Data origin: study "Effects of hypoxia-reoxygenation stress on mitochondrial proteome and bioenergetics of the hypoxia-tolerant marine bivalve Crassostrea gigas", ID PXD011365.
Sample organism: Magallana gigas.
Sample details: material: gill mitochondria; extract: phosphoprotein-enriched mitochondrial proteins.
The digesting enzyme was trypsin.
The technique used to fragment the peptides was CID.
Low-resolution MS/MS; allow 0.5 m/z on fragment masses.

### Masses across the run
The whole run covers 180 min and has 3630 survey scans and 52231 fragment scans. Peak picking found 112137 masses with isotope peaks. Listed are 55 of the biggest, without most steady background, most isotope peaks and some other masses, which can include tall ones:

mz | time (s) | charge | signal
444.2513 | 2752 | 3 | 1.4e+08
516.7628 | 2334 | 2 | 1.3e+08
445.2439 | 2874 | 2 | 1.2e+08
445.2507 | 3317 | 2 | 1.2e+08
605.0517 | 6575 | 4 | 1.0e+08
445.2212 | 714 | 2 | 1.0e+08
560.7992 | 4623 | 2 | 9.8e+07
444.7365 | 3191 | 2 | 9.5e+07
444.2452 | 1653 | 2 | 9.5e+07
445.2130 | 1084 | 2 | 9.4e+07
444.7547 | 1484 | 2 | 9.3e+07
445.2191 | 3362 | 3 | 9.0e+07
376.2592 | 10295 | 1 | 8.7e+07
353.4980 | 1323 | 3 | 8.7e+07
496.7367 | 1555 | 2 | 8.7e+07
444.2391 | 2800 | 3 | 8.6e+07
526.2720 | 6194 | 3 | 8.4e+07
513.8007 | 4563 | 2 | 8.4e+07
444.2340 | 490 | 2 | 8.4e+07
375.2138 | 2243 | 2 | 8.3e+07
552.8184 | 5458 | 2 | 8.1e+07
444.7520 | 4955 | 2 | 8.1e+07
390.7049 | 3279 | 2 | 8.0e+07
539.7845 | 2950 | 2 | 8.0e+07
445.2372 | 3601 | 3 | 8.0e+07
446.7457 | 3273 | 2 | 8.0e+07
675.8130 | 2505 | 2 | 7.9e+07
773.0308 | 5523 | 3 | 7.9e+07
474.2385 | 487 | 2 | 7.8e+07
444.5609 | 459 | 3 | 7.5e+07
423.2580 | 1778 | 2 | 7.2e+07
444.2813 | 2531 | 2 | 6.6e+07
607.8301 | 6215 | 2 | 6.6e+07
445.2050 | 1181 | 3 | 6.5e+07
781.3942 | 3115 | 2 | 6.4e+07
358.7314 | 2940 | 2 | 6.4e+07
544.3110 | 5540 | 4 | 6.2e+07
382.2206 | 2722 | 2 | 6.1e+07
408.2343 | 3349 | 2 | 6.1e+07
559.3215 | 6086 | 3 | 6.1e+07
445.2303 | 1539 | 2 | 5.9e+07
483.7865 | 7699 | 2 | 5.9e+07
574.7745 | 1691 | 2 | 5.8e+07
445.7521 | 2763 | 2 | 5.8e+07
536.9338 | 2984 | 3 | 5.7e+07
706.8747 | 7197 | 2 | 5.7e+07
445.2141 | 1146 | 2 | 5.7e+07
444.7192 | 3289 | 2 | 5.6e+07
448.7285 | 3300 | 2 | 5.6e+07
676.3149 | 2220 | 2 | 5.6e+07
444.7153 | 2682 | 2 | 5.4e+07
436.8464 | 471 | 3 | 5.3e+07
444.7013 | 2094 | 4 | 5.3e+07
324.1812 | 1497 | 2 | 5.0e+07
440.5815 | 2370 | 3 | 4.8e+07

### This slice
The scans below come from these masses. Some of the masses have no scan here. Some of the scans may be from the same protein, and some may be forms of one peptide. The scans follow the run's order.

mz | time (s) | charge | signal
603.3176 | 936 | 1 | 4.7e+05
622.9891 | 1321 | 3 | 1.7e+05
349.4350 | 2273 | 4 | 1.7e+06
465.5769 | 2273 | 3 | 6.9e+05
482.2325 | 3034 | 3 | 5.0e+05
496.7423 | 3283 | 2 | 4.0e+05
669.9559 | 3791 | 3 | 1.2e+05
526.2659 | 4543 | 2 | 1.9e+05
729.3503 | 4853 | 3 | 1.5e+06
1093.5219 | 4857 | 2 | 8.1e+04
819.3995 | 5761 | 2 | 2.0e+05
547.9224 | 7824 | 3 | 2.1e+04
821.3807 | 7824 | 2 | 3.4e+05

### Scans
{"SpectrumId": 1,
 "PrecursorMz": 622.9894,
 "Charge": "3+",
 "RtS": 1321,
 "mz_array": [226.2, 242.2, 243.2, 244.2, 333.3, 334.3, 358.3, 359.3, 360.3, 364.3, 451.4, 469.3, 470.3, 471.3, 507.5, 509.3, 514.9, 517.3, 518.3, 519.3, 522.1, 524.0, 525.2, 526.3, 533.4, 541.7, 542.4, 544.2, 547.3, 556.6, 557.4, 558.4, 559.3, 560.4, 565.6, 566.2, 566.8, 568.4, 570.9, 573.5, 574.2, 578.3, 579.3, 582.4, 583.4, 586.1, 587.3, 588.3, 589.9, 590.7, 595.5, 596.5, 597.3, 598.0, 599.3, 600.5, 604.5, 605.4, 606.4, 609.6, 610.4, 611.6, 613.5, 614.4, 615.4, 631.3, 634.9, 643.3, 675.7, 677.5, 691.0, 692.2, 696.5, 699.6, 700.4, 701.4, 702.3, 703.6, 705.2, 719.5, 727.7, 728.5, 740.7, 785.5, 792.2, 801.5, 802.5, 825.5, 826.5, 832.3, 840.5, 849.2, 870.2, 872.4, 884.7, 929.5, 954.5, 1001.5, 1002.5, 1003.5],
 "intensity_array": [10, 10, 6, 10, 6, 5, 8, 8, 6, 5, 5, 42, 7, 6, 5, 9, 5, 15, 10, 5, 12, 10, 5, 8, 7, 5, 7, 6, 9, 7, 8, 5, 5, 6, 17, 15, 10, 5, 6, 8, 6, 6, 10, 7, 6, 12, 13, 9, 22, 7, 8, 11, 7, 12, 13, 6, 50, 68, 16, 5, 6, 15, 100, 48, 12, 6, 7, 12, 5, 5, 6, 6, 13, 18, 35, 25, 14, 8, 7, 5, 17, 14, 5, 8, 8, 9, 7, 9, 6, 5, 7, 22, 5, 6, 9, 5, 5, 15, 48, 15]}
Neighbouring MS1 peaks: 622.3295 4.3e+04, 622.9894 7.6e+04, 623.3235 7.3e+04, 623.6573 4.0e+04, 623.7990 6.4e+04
Ranking:
* VANKGEGEQEE(+14.02)NVPKPK (40%)
* VANKGEGEQEENVPK(+14.02)PK (15%)
* VANKGEGEQE(+14.02)ENVPKPK (5%)
The site of the modification is ambiguous.
Protein: Calcium-transporting ATPase (A0A8W8LZZ6, Magallana gigas), if the peptide is right
Assigned peaks for the leading candidate: 244.2: y2 +PK, 469.3: y4 +PK, 568.4: y5 +V, 825.5: y7 +E(+14.02)N, 954.5: y8 +E, 634.9: y11^2 +GEQ, 727.7: y13^2 +GE, 792.2: y14^2 +K, 849.2: y15^2 +N, 884.7: y16^2 +A, 599.3: b6, 785.5: b8 +GE, 522.1: b10^2 +QE, 699.6: y12^2 or b13^2

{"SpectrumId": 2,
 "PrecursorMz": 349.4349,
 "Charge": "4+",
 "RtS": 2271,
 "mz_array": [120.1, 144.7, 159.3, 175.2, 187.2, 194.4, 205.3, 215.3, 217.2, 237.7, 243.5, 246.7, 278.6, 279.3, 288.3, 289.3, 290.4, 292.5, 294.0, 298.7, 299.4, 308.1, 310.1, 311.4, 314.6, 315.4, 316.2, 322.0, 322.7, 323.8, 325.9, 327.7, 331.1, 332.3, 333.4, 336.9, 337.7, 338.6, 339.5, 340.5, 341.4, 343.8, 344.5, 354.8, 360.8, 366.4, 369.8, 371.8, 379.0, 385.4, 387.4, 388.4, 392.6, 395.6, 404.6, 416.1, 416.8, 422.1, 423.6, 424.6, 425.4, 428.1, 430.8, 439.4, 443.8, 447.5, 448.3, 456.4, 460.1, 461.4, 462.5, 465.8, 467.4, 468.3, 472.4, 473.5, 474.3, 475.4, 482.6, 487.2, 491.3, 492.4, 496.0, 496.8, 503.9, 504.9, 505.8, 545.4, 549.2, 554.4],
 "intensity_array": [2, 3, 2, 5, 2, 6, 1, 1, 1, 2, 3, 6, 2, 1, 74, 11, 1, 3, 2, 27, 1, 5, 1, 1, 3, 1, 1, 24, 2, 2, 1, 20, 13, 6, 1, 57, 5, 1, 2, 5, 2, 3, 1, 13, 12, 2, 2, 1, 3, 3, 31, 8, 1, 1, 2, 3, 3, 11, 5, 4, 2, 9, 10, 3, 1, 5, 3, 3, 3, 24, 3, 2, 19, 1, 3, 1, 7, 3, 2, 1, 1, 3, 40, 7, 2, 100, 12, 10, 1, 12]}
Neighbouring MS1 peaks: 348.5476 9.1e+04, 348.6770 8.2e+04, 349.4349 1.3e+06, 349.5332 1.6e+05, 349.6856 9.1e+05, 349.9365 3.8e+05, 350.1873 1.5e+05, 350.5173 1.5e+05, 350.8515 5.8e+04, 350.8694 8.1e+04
Ranking:
* IEHEHQFSVIR (99%)
Protein: Calcium-transporting ATPase (A0A8W8LZZ6, Magallana gigas)
Assigned peaks: 175.2: y1 +R, 288.3: y2 +I, 387.4: y3 +V, 474.3: y4 +S, 428.1: y10^3, 461.4: b7^2, 504.9: b8^2 +S, 336.9: b8^3, 554.4: b9^2 +V, 496.0: b8-H2O^2, 545.4: b9-H2O^2, 388.4: y3 M+1, 475.4: y4 M+1

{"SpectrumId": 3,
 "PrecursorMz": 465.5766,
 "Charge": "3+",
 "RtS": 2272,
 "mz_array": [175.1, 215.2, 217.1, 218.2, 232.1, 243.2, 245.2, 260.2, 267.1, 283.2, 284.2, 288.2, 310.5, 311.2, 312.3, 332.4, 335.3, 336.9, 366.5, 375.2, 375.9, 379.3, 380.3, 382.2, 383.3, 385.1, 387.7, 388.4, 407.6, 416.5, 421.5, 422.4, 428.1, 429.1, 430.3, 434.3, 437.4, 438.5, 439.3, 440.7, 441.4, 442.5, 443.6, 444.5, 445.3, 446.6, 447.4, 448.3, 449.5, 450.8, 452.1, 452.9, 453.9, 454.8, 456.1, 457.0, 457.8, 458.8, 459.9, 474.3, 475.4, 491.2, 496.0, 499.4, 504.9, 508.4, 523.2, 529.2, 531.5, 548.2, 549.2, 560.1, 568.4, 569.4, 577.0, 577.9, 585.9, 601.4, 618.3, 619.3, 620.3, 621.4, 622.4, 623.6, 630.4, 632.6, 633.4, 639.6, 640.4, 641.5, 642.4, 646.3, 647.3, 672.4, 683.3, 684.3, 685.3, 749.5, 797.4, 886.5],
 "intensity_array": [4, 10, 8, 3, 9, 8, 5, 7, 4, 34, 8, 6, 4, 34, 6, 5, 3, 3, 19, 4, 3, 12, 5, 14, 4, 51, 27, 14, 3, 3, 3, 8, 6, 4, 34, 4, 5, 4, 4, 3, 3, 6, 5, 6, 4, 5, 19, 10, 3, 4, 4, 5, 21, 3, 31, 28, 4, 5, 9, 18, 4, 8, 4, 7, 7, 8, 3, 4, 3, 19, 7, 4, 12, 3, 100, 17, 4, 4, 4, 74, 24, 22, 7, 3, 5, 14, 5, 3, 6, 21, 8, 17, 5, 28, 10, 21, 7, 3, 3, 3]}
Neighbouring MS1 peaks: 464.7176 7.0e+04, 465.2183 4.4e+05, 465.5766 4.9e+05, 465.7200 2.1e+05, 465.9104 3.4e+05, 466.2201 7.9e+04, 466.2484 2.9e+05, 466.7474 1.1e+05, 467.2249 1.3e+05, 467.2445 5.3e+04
The same neutral mass as scan 2, in a different charge state and at about the same time. The peaks in common include that scan's y1, y2 and y4.
Ranking:
* IEHEHQFSVIR (99%)
Protein: Calcium-transporting ATPase (A0A8W8LZZ6, Magallana gigas)
Assigned peaks: 175.1: y1 +R, 288.2: y2 +I, 474.3: y4 +SV, 311.2: y5^2 +F, 749.5: y6 +Q, 886.5: y7 +H, 508.4: y8^2 +E, 577.0: y9^2 +H, 385.1: y9^3, 641.5: y10^2 +E, 243.2: b2 +IE, 646.3: b5 +HEH, 387.7: b6^2 +Q, 366.5: y6-H2O^2, 491.2: b4-H2O, 215.2: a2, 459.9: prec-H2O^3, 475.4: y4 M+1, 647.3: b5 M+1

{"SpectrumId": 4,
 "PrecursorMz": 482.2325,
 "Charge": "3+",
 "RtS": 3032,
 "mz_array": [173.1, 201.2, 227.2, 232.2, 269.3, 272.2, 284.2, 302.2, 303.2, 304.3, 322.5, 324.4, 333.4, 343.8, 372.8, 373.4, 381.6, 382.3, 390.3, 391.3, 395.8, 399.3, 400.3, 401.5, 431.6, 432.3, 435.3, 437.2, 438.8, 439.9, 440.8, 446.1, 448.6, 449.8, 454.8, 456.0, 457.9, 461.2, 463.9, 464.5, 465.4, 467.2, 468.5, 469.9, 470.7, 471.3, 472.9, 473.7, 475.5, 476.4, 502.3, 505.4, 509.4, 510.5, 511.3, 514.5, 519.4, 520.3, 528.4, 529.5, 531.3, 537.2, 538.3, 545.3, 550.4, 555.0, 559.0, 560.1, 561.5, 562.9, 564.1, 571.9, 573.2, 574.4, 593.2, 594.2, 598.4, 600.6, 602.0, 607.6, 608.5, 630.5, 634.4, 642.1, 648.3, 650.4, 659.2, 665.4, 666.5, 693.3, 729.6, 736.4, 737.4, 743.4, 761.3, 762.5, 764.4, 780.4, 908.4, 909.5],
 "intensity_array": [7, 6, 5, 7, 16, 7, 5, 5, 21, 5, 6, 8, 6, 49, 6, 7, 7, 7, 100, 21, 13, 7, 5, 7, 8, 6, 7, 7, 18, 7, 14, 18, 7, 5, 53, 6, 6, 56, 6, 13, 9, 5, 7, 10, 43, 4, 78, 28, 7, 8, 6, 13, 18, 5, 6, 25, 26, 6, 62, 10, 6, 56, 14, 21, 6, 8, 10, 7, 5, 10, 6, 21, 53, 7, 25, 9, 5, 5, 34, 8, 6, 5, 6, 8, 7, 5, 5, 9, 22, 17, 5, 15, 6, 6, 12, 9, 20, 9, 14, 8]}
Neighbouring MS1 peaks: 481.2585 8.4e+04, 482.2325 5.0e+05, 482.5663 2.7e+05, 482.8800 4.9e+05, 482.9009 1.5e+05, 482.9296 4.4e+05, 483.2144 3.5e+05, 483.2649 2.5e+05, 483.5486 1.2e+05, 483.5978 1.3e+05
Ranking:
* VEHALDDQFSAGR (99%)
Protein: 40S ribosomal protein S8 (CGI_10007104, K1PEP0, Magallana gigas)
Assigned peaks: 232.2: y2 +GR, 303.2: y3 +A, 390.3: y4 +S, 537.2: y5 +F, 269.3: y5^2, 437.2: b4, 550.4: b5 +L, 908.4: b8 +DDQ, 454.8: b8^2, 528.4: b9^2 +F, 571.9: b10^2 +S, 607.6: b11^2 +A, 562.9: b10-H2O^2, 201.2: a2, 324.4: b6-H2O^2 or y6-H2O^2, 519.4: b9-H2O^2 or y5-H2O, 665.4: y6 or b6, 780.4: y7 or b7, 476.4: prec-H2O^3, 391.3: y4 M+1, 538.3: y5 M+1, 909.5: b8 M+1

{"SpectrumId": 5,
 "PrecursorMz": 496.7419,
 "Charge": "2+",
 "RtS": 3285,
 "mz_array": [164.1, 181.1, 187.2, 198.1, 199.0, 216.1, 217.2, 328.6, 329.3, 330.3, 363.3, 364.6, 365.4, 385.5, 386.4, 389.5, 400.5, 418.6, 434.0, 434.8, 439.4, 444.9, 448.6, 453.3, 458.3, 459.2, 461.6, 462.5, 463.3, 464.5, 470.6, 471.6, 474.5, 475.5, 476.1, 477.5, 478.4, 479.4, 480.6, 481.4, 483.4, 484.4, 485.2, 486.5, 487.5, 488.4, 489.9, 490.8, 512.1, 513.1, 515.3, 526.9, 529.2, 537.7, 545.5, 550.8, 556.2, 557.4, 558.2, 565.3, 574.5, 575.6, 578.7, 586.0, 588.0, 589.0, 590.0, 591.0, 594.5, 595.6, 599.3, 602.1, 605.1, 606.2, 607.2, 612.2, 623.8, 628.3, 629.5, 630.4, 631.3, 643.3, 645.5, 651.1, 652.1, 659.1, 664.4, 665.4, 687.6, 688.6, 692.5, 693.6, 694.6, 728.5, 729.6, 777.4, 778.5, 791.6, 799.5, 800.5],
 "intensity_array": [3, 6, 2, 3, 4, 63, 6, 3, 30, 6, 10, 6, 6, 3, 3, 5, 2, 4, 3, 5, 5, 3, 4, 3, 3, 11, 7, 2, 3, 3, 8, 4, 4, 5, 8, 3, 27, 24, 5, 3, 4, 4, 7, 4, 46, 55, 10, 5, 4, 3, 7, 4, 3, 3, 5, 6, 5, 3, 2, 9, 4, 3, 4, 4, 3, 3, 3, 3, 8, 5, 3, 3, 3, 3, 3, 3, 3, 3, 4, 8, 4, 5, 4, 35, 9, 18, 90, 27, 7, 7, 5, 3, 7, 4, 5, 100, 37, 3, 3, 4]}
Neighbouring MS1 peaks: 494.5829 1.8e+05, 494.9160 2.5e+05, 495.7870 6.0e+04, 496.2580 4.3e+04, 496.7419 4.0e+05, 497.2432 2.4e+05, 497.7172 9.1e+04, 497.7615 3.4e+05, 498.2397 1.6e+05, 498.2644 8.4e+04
Ranking:
* SQIWDSTR (99%)
Protein: 39S ribosomal protein L37, mitochondrial (A0A8W8L4U2, Magallana gigas)
Assigned peaks: 363.3: y3 +STR, 478.4: y4 +D, 664.4: y5 +W, 777.4: y6 +I, 216.1: b2 +SQ, 329.3: b3 +I, 515.3: b4 +W, 630.4: b5 +D, 487.5: prec-H2O^2, 631.3: b5 M+1, 665.4: y5 M+1, 778.5: y6 M+1

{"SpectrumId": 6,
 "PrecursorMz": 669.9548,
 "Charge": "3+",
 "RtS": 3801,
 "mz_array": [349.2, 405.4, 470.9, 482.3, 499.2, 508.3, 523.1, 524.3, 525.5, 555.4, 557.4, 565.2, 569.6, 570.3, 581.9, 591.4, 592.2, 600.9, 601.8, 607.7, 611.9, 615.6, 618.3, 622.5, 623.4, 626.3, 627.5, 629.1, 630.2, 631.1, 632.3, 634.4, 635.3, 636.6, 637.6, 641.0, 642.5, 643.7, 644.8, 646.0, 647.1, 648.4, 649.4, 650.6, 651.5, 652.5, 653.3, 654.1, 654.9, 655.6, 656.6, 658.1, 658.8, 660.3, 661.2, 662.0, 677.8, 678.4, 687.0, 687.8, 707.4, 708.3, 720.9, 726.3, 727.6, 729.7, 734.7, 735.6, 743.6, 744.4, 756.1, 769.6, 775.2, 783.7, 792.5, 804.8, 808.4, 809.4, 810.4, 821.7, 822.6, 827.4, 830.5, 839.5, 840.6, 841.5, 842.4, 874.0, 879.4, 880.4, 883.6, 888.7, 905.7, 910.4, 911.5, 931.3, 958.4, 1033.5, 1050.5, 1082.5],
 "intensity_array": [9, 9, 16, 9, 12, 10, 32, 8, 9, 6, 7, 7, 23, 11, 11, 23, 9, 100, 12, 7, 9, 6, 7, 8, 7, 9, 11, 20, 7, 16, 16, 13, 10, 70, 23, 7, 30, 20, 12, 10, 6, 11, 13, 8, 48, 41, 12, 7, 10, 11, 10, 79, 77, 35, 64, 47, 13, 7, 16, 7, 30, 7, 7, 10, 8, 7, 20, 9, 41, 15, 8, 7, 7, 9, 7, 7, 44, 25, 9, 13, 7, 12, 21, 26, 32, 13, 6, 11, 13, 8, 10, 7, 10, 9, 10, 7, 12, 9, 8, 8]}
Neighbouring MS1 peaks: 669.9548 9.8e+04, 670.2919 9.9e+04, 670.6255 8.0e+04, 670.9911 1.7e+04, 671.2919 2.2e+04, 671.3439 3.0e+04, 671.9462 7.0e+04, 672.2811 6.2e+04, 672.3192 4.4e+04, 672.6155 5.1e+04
Ranking:
* HLDAC(+57.02)ETMGNATAIC(+71.04)SDK (90%)
Protein: Calcium-transporting ATPase (A0A8W8LZZ6, Magallana gigas)
Assigned peaks: 349.2: y3 +SDK, 523.1: y4 +C(+71.04), 636.6: y5 +I, 707.4: y6 +A, 808.4: y7 +T, 1050.5: y10 +GNA, 591.4: y11^2 +M, 726.3: b6, 827.4: b7 +T, 958.4: b8 +M, 508.3: b9^2 +G, 565.2: b10^2 +N, 600.9: b11^2 +A, 651.5: b12^2 +T, 687.0: b13^2 +A, 743.6: b14^2 +I, 830.5: b15^2 +C(+71.04), 874.0: b16^2 +S, 931.3: b17^2 +D, 618.3: y5-H2O, 879.4: y8 or y16^2, 524.3: y4 M+1, 637.6: y5 M+1

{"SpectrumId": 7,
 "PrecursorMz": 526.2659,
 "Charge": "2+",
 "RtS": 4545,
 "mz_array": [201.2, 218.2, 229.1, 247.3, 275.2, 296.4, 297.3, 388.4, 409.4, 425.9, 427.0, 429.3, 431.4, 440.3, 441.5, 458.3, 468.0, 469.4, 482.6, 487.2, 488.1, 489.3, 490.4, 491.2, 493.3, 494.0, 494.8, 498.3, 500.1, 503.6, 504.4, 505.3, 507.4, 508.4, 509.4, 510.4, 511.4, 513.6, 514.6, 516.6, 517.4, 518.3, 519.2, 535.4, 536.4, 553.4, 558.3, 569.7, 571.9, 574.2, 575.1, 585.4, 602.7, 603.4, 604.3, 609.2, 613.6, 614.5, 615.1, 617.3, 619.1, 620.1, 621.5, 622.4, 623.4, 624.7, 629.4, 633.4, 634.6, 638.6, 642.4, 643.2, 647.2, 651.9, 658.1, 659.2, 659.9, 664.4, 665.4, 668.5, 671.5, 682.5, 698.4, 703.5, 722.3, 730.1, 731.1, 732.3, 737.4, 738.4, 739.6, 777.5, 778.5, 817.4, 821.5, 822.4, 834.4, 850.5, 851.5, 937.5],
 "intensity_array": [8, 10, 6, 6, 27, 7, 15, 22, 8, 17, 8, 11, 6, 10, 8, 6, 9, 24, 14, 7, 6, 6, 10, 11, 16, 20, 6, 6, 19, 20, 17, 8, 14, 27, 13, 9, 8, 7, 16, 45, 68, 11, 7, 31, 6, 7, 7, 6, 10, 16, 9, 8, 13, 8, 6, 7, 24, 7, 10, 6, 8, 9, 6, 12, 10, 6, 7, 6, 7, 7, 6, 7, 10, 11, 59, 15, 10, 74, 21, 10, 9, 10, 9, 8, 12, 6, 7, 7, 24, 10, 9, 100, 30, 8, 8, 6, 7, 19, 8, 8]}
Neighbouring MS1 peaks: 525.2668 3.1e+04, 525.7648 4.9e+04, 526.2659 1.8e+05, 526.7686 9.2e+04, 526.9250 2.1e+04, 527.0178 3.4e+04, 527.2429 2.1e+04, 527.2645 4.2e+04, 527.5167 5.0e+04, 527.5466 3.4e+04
Ranking:
* (+57.02)-GC(+57.02)LEFGLAK (85%)
Protein: Calponin-homology (CH) domain-containing protein (A0A8W8N0S0, Magallana gigas)
Assigned peaks: 218.2: y2 +AK, 388.4: y4 +GL, 535.4: y5 +F, 777.5: y7 +LE, 937.5: y8 +C(+57.02), 469.4: y8^2, 275.2: b2 +(+57.02)-GC(+57.02), 834.4: b7, 247.3: a2, 489.3: a4, 664.4: y6 or b5, 517.4: prec-H2O^2, 536.4: y5 M+1, 778.5: y7 M+1

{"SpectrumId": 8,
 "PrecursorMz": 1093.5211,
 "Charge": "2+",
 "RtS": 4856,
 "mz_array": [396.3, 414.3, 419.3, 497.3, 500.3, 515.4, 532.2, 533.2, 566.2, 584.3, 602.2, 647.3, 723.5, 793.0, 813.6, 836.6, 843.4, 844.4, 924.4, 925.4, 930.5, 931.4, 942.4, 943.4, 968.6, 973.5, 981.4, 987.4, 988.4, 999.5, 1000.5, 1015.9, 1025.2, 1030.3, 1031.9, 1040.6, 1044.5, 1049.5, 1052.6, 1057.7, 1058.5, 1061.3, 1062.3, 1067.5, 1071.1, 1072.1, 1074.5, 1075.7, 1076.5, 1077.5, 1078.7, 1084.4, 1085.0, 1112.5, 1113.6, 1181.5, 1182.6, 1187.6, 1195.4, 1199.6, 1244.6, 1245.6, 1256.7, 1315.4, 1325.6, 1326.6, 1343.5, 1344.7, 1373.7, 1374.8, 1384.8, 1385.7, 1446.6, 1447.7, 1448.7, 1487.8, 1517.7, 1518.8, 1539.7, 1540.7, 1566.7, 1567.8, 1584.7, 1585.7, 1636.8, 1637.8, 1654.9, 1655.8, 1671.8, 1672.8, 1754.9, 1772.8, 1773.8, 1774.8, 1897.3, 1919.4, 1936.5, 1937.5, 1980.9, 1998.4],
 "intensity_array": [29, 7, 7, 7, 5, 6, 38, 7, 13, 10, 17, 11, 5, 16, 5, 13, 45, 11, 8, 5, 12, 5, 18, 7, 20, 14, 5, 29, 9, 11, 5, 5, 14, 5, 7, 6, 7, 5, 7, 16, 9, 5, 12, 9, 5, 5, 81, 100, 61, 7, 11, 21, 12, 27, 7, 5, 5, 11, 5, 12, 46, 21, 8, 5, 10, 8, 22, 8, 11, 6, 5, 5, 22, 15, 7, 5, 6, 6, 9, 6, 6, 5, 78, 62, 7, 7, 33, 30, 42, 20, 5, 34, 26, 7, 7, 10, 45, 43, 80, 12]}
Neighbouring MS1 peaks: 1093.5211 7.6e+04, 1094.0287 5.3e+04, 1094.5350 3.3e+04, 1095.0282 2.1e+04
Ranking:
* HLYTSPNEGISGSPVDLEDR (99%)
Protein: Calcium-transporting ATPase (A0A8W8LZZ6, Magallana gigas)
Assigned peaks: 419.3: y3 +EDR, 532.2: y4 +L, 647.3: y5 +D, 843.4: y7 +PV, 930.5: y8 +S, 987.4: y9 +G, 1074.5: y10 +S, 1187.6: y11 +I, 1244.6: y12 +G, 1373.7: y13 +E, 1487.8: y14 +N, 1584.7: y15 +P, 793.0: y15^2, 1671.8: y16 +S, 836.6: y16^2, 1772.8: y17 +T, 968.6: y18^2 +Y, 1025.2: y19^2 +L, 515.4: b4, 602.2: b5 +S, 942.4: b8 +PNE, 999.5: b9 +G, 1112.5: b10 +I, 1199.6: b11 +S, 1256.7: b12 +G, 1343.5: b13 +S, 1539.7: b15 +PV, 1654.9: b16 +D, 1566.7: y15-H2O, 1754.9: y17-H2O, 396.3: b3-H2O, 497.3: b4-H2O, 584.3: b5-H2O, 924.4: b8-H2O, 981.4: b9-H2O, 1181.5: b11-H2O, 1325.6: b13-H2O, 1636.8: b16-H2O, 1084.4: prec-H2O^2, 533.2: y4 M+1, 844.4: y7 M+1, 931.4: y8 M+1, 943.4: b8 M+1, 988.4: y9 M+1, 1000.5: b9 M+1, 1113.6: b10 M+1, 1245.6: y12 M+1, 1344.7: b13 M+1, 1374.8: y13 M+1, 1540.7: b15 M+1, 1567.8: y15-H2O M+1, 1585.7: y15 M+1, 1655.8: b16 M+1, 1672.8: y16 M+1, 1773.8: y17 M+1

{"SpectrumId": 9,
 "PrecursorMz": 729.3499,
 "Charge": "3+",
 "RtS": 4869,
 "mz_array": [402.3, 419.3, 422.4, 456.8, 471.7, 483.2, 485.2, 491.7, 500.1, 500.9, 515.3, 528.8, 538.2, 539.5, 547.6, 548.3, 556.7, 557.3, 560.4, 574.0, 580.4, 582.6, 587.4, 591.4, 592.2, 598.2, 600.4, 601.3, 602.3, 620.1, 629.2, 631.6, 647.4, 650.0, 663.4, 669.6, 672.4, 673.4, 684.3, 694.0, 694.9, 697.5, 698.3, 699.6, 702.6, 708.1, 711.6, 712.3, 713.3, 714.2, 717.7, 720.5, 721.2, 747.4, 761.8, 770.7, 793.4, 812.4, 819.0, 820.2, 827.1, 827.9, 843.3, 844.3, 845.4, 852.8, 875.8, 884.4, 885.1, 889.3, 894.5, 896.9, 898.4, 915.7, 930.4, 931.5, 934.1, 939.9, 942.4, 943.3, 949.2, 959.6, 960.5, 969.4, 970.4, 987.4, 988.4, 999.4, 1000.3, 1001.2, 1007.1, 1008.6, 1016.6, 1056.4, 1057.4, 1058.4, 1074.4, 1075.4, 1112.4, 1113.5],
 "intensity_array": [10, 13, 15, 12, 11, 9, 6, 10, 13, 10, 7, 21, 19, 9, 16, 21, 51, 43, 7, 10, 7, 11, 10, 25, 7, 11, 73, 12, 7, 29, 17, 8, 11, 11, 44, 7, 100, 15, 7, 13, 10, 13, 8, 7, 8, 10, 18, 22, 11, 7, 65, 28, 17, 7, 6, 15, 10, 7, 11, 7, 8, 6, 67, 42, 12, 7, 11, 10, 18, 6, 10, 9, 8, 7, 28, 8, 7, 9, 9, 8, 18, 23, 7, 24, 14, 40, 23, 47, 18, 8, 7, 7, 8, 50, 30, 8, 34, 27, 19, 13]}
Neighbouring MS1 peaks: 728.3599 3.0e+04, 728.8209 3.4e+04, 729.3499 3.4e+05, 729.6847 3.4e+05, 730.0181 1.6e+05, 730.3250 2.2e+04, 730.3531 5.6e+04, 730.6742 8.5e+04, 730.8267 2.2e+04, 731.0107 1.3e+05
The same neutral mass as scan 8, at another charge and at about the same time. Shared peaks include scan 8's b8, b9, b10, y5, y7, y8, y9 and y10.
Ranking:
* HLYTSPNEGISGSPVDLEDR (99%)
Protein: Calcium-transporting ATPase (A0A8W8LZZ6, Magallana gigas)
Assigned peaks: 647.4: y5, 843.3: y7 +PV, 930.4: y8 +S, 987.4: y9 +G, 1074.4: y10 +S, 515.3: b4, 942.4: b8, 471.7: b8^2, 999.4: b9 +G, 500.1: b9^2, 1112.4: b10 +I, 556.7: b10^2, 600.4: b11^2 +S, 672.4: b13^2 +GS, 884.4: b17^2, 969.4: y9-H2O, 663.4: b13-H2O^2, 844.3: y7 M+1, 931.5: y8 M+1, 988.4: y9 M+1, 1000.3: b9 M+1, 1075.4: y10 M+1, 1113.5: b10 M+1

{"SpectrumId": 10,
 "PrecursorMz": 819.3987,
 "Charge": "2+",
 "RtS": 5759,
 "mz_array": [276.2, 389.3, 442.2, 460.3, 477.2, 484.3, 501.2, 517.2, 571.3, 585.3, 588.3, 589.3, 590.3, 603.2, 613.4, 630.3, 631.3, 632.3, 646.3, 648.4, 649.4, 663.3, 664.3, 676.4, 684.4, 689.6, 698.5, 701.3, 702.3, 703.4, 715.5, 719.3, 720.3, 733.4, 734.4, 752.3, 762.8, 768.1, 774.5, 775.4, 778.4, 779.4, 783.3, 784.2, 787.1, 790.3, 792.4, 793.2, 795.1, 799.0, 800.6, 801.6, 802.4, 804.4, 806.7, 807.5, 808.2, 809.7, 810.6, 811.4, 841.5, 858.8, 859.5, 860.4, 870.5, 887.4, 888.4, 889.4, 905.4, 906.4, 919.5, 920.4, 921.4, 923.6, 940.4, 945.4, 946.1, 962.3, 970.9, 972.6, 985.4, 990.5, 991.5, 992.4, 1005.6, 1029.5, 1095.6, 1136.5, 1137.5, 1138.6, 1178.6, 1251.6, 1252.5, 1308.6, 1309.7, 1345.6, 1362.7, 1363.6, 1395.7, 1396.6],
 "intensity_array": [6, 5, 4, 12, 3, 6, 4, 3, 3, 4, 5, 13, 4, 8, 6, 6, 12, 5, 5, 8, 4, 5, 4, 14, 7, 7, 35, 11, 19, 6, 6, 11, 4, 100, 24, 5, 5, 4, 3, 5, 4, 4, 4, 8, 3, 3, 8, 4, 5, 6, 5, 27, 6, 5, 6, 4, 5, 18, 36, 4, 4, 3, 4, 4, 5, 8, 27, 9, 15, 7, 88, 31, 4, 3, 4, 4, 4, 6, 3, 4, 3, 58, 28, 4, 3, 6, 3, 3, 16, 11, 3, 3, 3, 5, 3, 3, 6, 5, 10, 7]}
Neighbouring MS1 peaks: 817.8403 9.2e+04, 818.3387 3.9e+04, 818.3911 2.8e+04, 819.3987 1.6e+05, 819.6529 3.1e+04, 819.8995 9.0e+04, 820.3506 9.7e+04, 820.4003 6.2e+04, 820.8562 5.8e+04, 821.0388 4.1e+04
Ranking:
* LESGNFAWGSEAITR (99%)
Protein: 40S ribosomal protein S8 (CGI_10007104, K1PEP0, Magallana gigas)
Assigned peaks: 276.2: y2 +TR, 389.3: y3 +I, 460.3: y4 +A, 589.3: y5 +E, 676.4: y6 +S, 733.4: y7 +G, 919.5: y8 +W, 990.5: y9 +A, 1137.5: y10 +F, 1251.6: y11 +N, 1308.6: y12 +G, 1395.7: y13 +S, 698.5: y13^2, 501.2: b5, 648.4: b6 +F, 719.3: b7 +A, 905.4: b8 +W, 962.3: b9 +G, 1178.6: b11 +SE, 1362.7: b13 +AI, 571.3: y5-H2O, 630.3: b6-H2O, 631.3: b6-NH3, 701.3: b7-H2O, 702.3: b7-NH3, 887.4: b8-H2O, 888.4: b8-NH3, 945.4: b9-NH3, 1345.6: b13-NH3, 810.6: prec-H2O^2, 590.3: y5 M+1, 632.3: b6-NH3 M+1, 649.4: b6 M+1, 703.4: b7-NH3 M+1, 720.3: b7 M+1, 734.4: y7 M+1, 889.4: b8-NH3 M+1, 906.4: b8 M+1, 920.4: y8 M+1, 991.5: y9 M+1, 1138.6: y10 M+1, 1252.5: y11 M+1, 1309.7: y12 M+1, 1363.6: b13 M+1, 1396.6: y13 M+1

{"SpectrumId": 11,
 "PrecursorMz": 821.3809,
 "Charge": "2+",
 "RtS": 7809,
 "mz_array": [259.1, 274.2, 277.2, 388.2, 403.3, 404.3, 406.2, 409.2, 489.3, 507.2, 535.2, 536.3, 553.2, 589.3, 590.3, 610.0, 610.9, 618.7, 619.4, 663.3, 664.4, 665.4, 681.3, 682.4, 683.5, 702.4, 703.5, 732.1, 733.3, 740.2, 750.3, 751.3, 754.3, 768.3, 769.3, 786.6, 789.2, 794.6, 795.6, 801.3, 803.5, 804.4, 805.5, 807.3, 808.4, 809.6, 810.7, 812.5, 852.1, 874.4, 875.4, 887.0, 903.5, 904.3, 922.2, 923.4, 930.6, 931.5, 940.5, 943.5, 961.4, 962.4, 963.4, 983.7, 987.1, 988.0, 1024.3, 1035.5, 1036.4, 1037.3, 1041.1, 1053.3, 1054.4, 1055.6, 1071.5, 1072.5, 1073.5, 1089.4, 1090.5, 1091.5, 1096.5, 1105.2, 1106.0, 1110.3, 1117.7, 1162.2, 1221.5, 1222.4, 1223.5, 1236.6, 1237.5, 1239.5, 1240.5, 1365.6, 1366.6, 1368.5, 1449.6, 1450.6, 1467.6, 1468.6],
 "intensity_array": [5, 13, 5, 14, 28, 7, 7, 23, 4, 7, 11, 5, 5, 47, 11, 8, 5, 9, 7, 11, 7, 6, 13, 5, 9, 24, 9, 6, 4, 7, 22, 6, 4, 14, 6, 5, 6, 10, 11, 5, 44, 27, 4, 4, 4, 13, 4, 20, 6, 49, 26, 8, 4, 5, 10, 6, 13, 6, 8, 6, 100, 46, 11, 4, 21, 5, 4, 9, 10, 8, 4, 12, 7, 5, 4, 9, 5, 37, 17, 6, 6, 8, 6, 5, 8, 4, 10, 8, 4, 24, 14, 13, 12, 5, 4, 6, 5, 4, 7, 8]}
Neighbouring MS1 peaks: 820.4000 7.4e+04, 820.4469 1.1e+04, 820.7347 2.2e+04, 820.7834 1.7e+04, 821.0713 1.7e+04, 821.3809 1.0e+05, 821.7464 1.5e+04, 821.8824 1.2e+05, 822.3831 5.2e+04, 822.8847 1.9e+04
Ranking:
* EFEFQSGDLWEVR (99%)
Protein: Calponin-homology (CH) domain-containing protein (A0A8W8N0S0, Magallana gigas)
Assigned peaks: 274.2: y2 +VR, 403.3: y3 +E, 589.3: y4 +W, 702.4: y5 +L, 409.2: y6^2 +D, 874.4: y7 +G, 961.4: y8 +S, 1089.4: y9 +Q, 1236.6: y10 +F, 1365.6: y11 +E, 683.5: y11^2, 277.2: b2 +EF, 406.2: b3 +E, 553.2: b4 +F, 681.3: b5 +Q, 768.3: b6 +S, 940.5: b8 +GD, 1239.5: b10 +LW, 1368.5: b11 +E, 1467.6: b12 +V, 943.5: y8-H2O, 1071.5: y9-H2O, 1072.5: y9-NH3, 610.0: y10-H2O^2, 259.1: b2-H2O, 388.2: b3-H2O, 535.2: b4-H2O, 663.3: b5-H2O, 750.3: b6-H2O, 807.3: b7-H2O, 1035.5: b9-H2O, 1036.4: b9-NH3, 1221.5: b10-H2O, 1449.6: b12-H2O, 812.5: prec-H2O^2, 404.3: y3 M+1, 536.3: b4-H2O M+1, 590.3: y4 M+1, 682.4: b5 M+1, 703.5: y5 M+1, 769.3: b6 M+1, 875.4: y7 M+1, 962.4: y8 M+1, 1037.3: b9-NH3 M+1, 1073.5: y9-NH3 M+1, 1090.5: y9 M+1, 1237.5: y10 M+1, 1240.5: b10 M+1, 1366.6: y11 M+1, 1468.6: b12 M+1

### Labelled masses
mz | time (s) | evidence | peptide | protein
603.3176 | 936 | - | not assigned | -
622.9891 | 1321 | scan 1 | VANKGEGEQEE(+14.02)NVPKPK (only a guess) | Calcium-transporting ATPase (A0A8W8LZZ6), if the peptide is right
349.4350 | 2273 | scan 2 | IEHEHQFSVIR | Calcium-transporting ATPase (A0A8W8LZZ6)
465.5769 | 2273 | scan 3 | IEHEHQFSVIR | Calcium-transporting ATPase (A0A8W8LZZ6)
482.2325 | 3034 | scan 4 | VEHALDDQFSAGR | 40S ribosomal protein S8 (K1PEP0)
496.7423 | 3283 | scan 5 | SQIWDSTR | 39S ribosomal protein L37, mitochondrial (A0A8W8L4U2)
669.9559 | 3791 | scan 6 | HLDAC(+57.02)ETMGNATAIC(+71.04)SDK | Calcium-transporting ATPase (A0A8W8LZZ6)
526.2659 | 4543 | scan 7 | (+57.02)-GC(+57.02)LEFGLAK | Calponin-homology (CH) domain-containing protein (A0A8W8N0S0)
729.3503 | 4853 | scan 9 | HLYTSPNEGISGSPVDLEDR | Calcium-transporting ATPase (A0A8W8LZZ6)
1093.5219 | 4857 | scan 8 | HLYTSPNEGISGSPVDLEDR | Calcium-transporting ATPase (A0A8W8LZZ6)
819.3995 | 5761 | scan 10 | LESGNFAWGSEAITR | 40S ribosomal protein S8 (K1PEP0)
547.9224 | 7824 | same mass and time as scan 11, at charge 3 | EFEFQSGDLWEVR | Calponin-homology (CH) domain-containing protein (A0A8W8N0S0)
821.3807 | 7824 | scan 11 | EFEFQSGDLWEVR | Calponin-homology (CH) domain-containing protein (A0A8W8N0S0)

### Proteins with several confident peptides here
- Scans 2, 3, 6, 8 and 9: 3 peptides of Calcium-transporting ATPase (A0A8W8LZZ6, Magallana gigas). These scans cover residues 54-73, 171-181 and 474-491 of its 1198 residues. Scan 1 may belong here too.
- Scans 4 and 10: 2 peptides of 40S ribosomal protein S8 (CGI_10007104, K1PEP0, Magallana gigas). These scans cover residues 77-91 and 177-189 of its 227 residues.
- Scans 7 and 11: 2 peptides of Calponin-homology (CH) domain-containing protein (A0A8W8N0S0, Magallana gigas). These scans cover residues 132-153 of its 191 residues.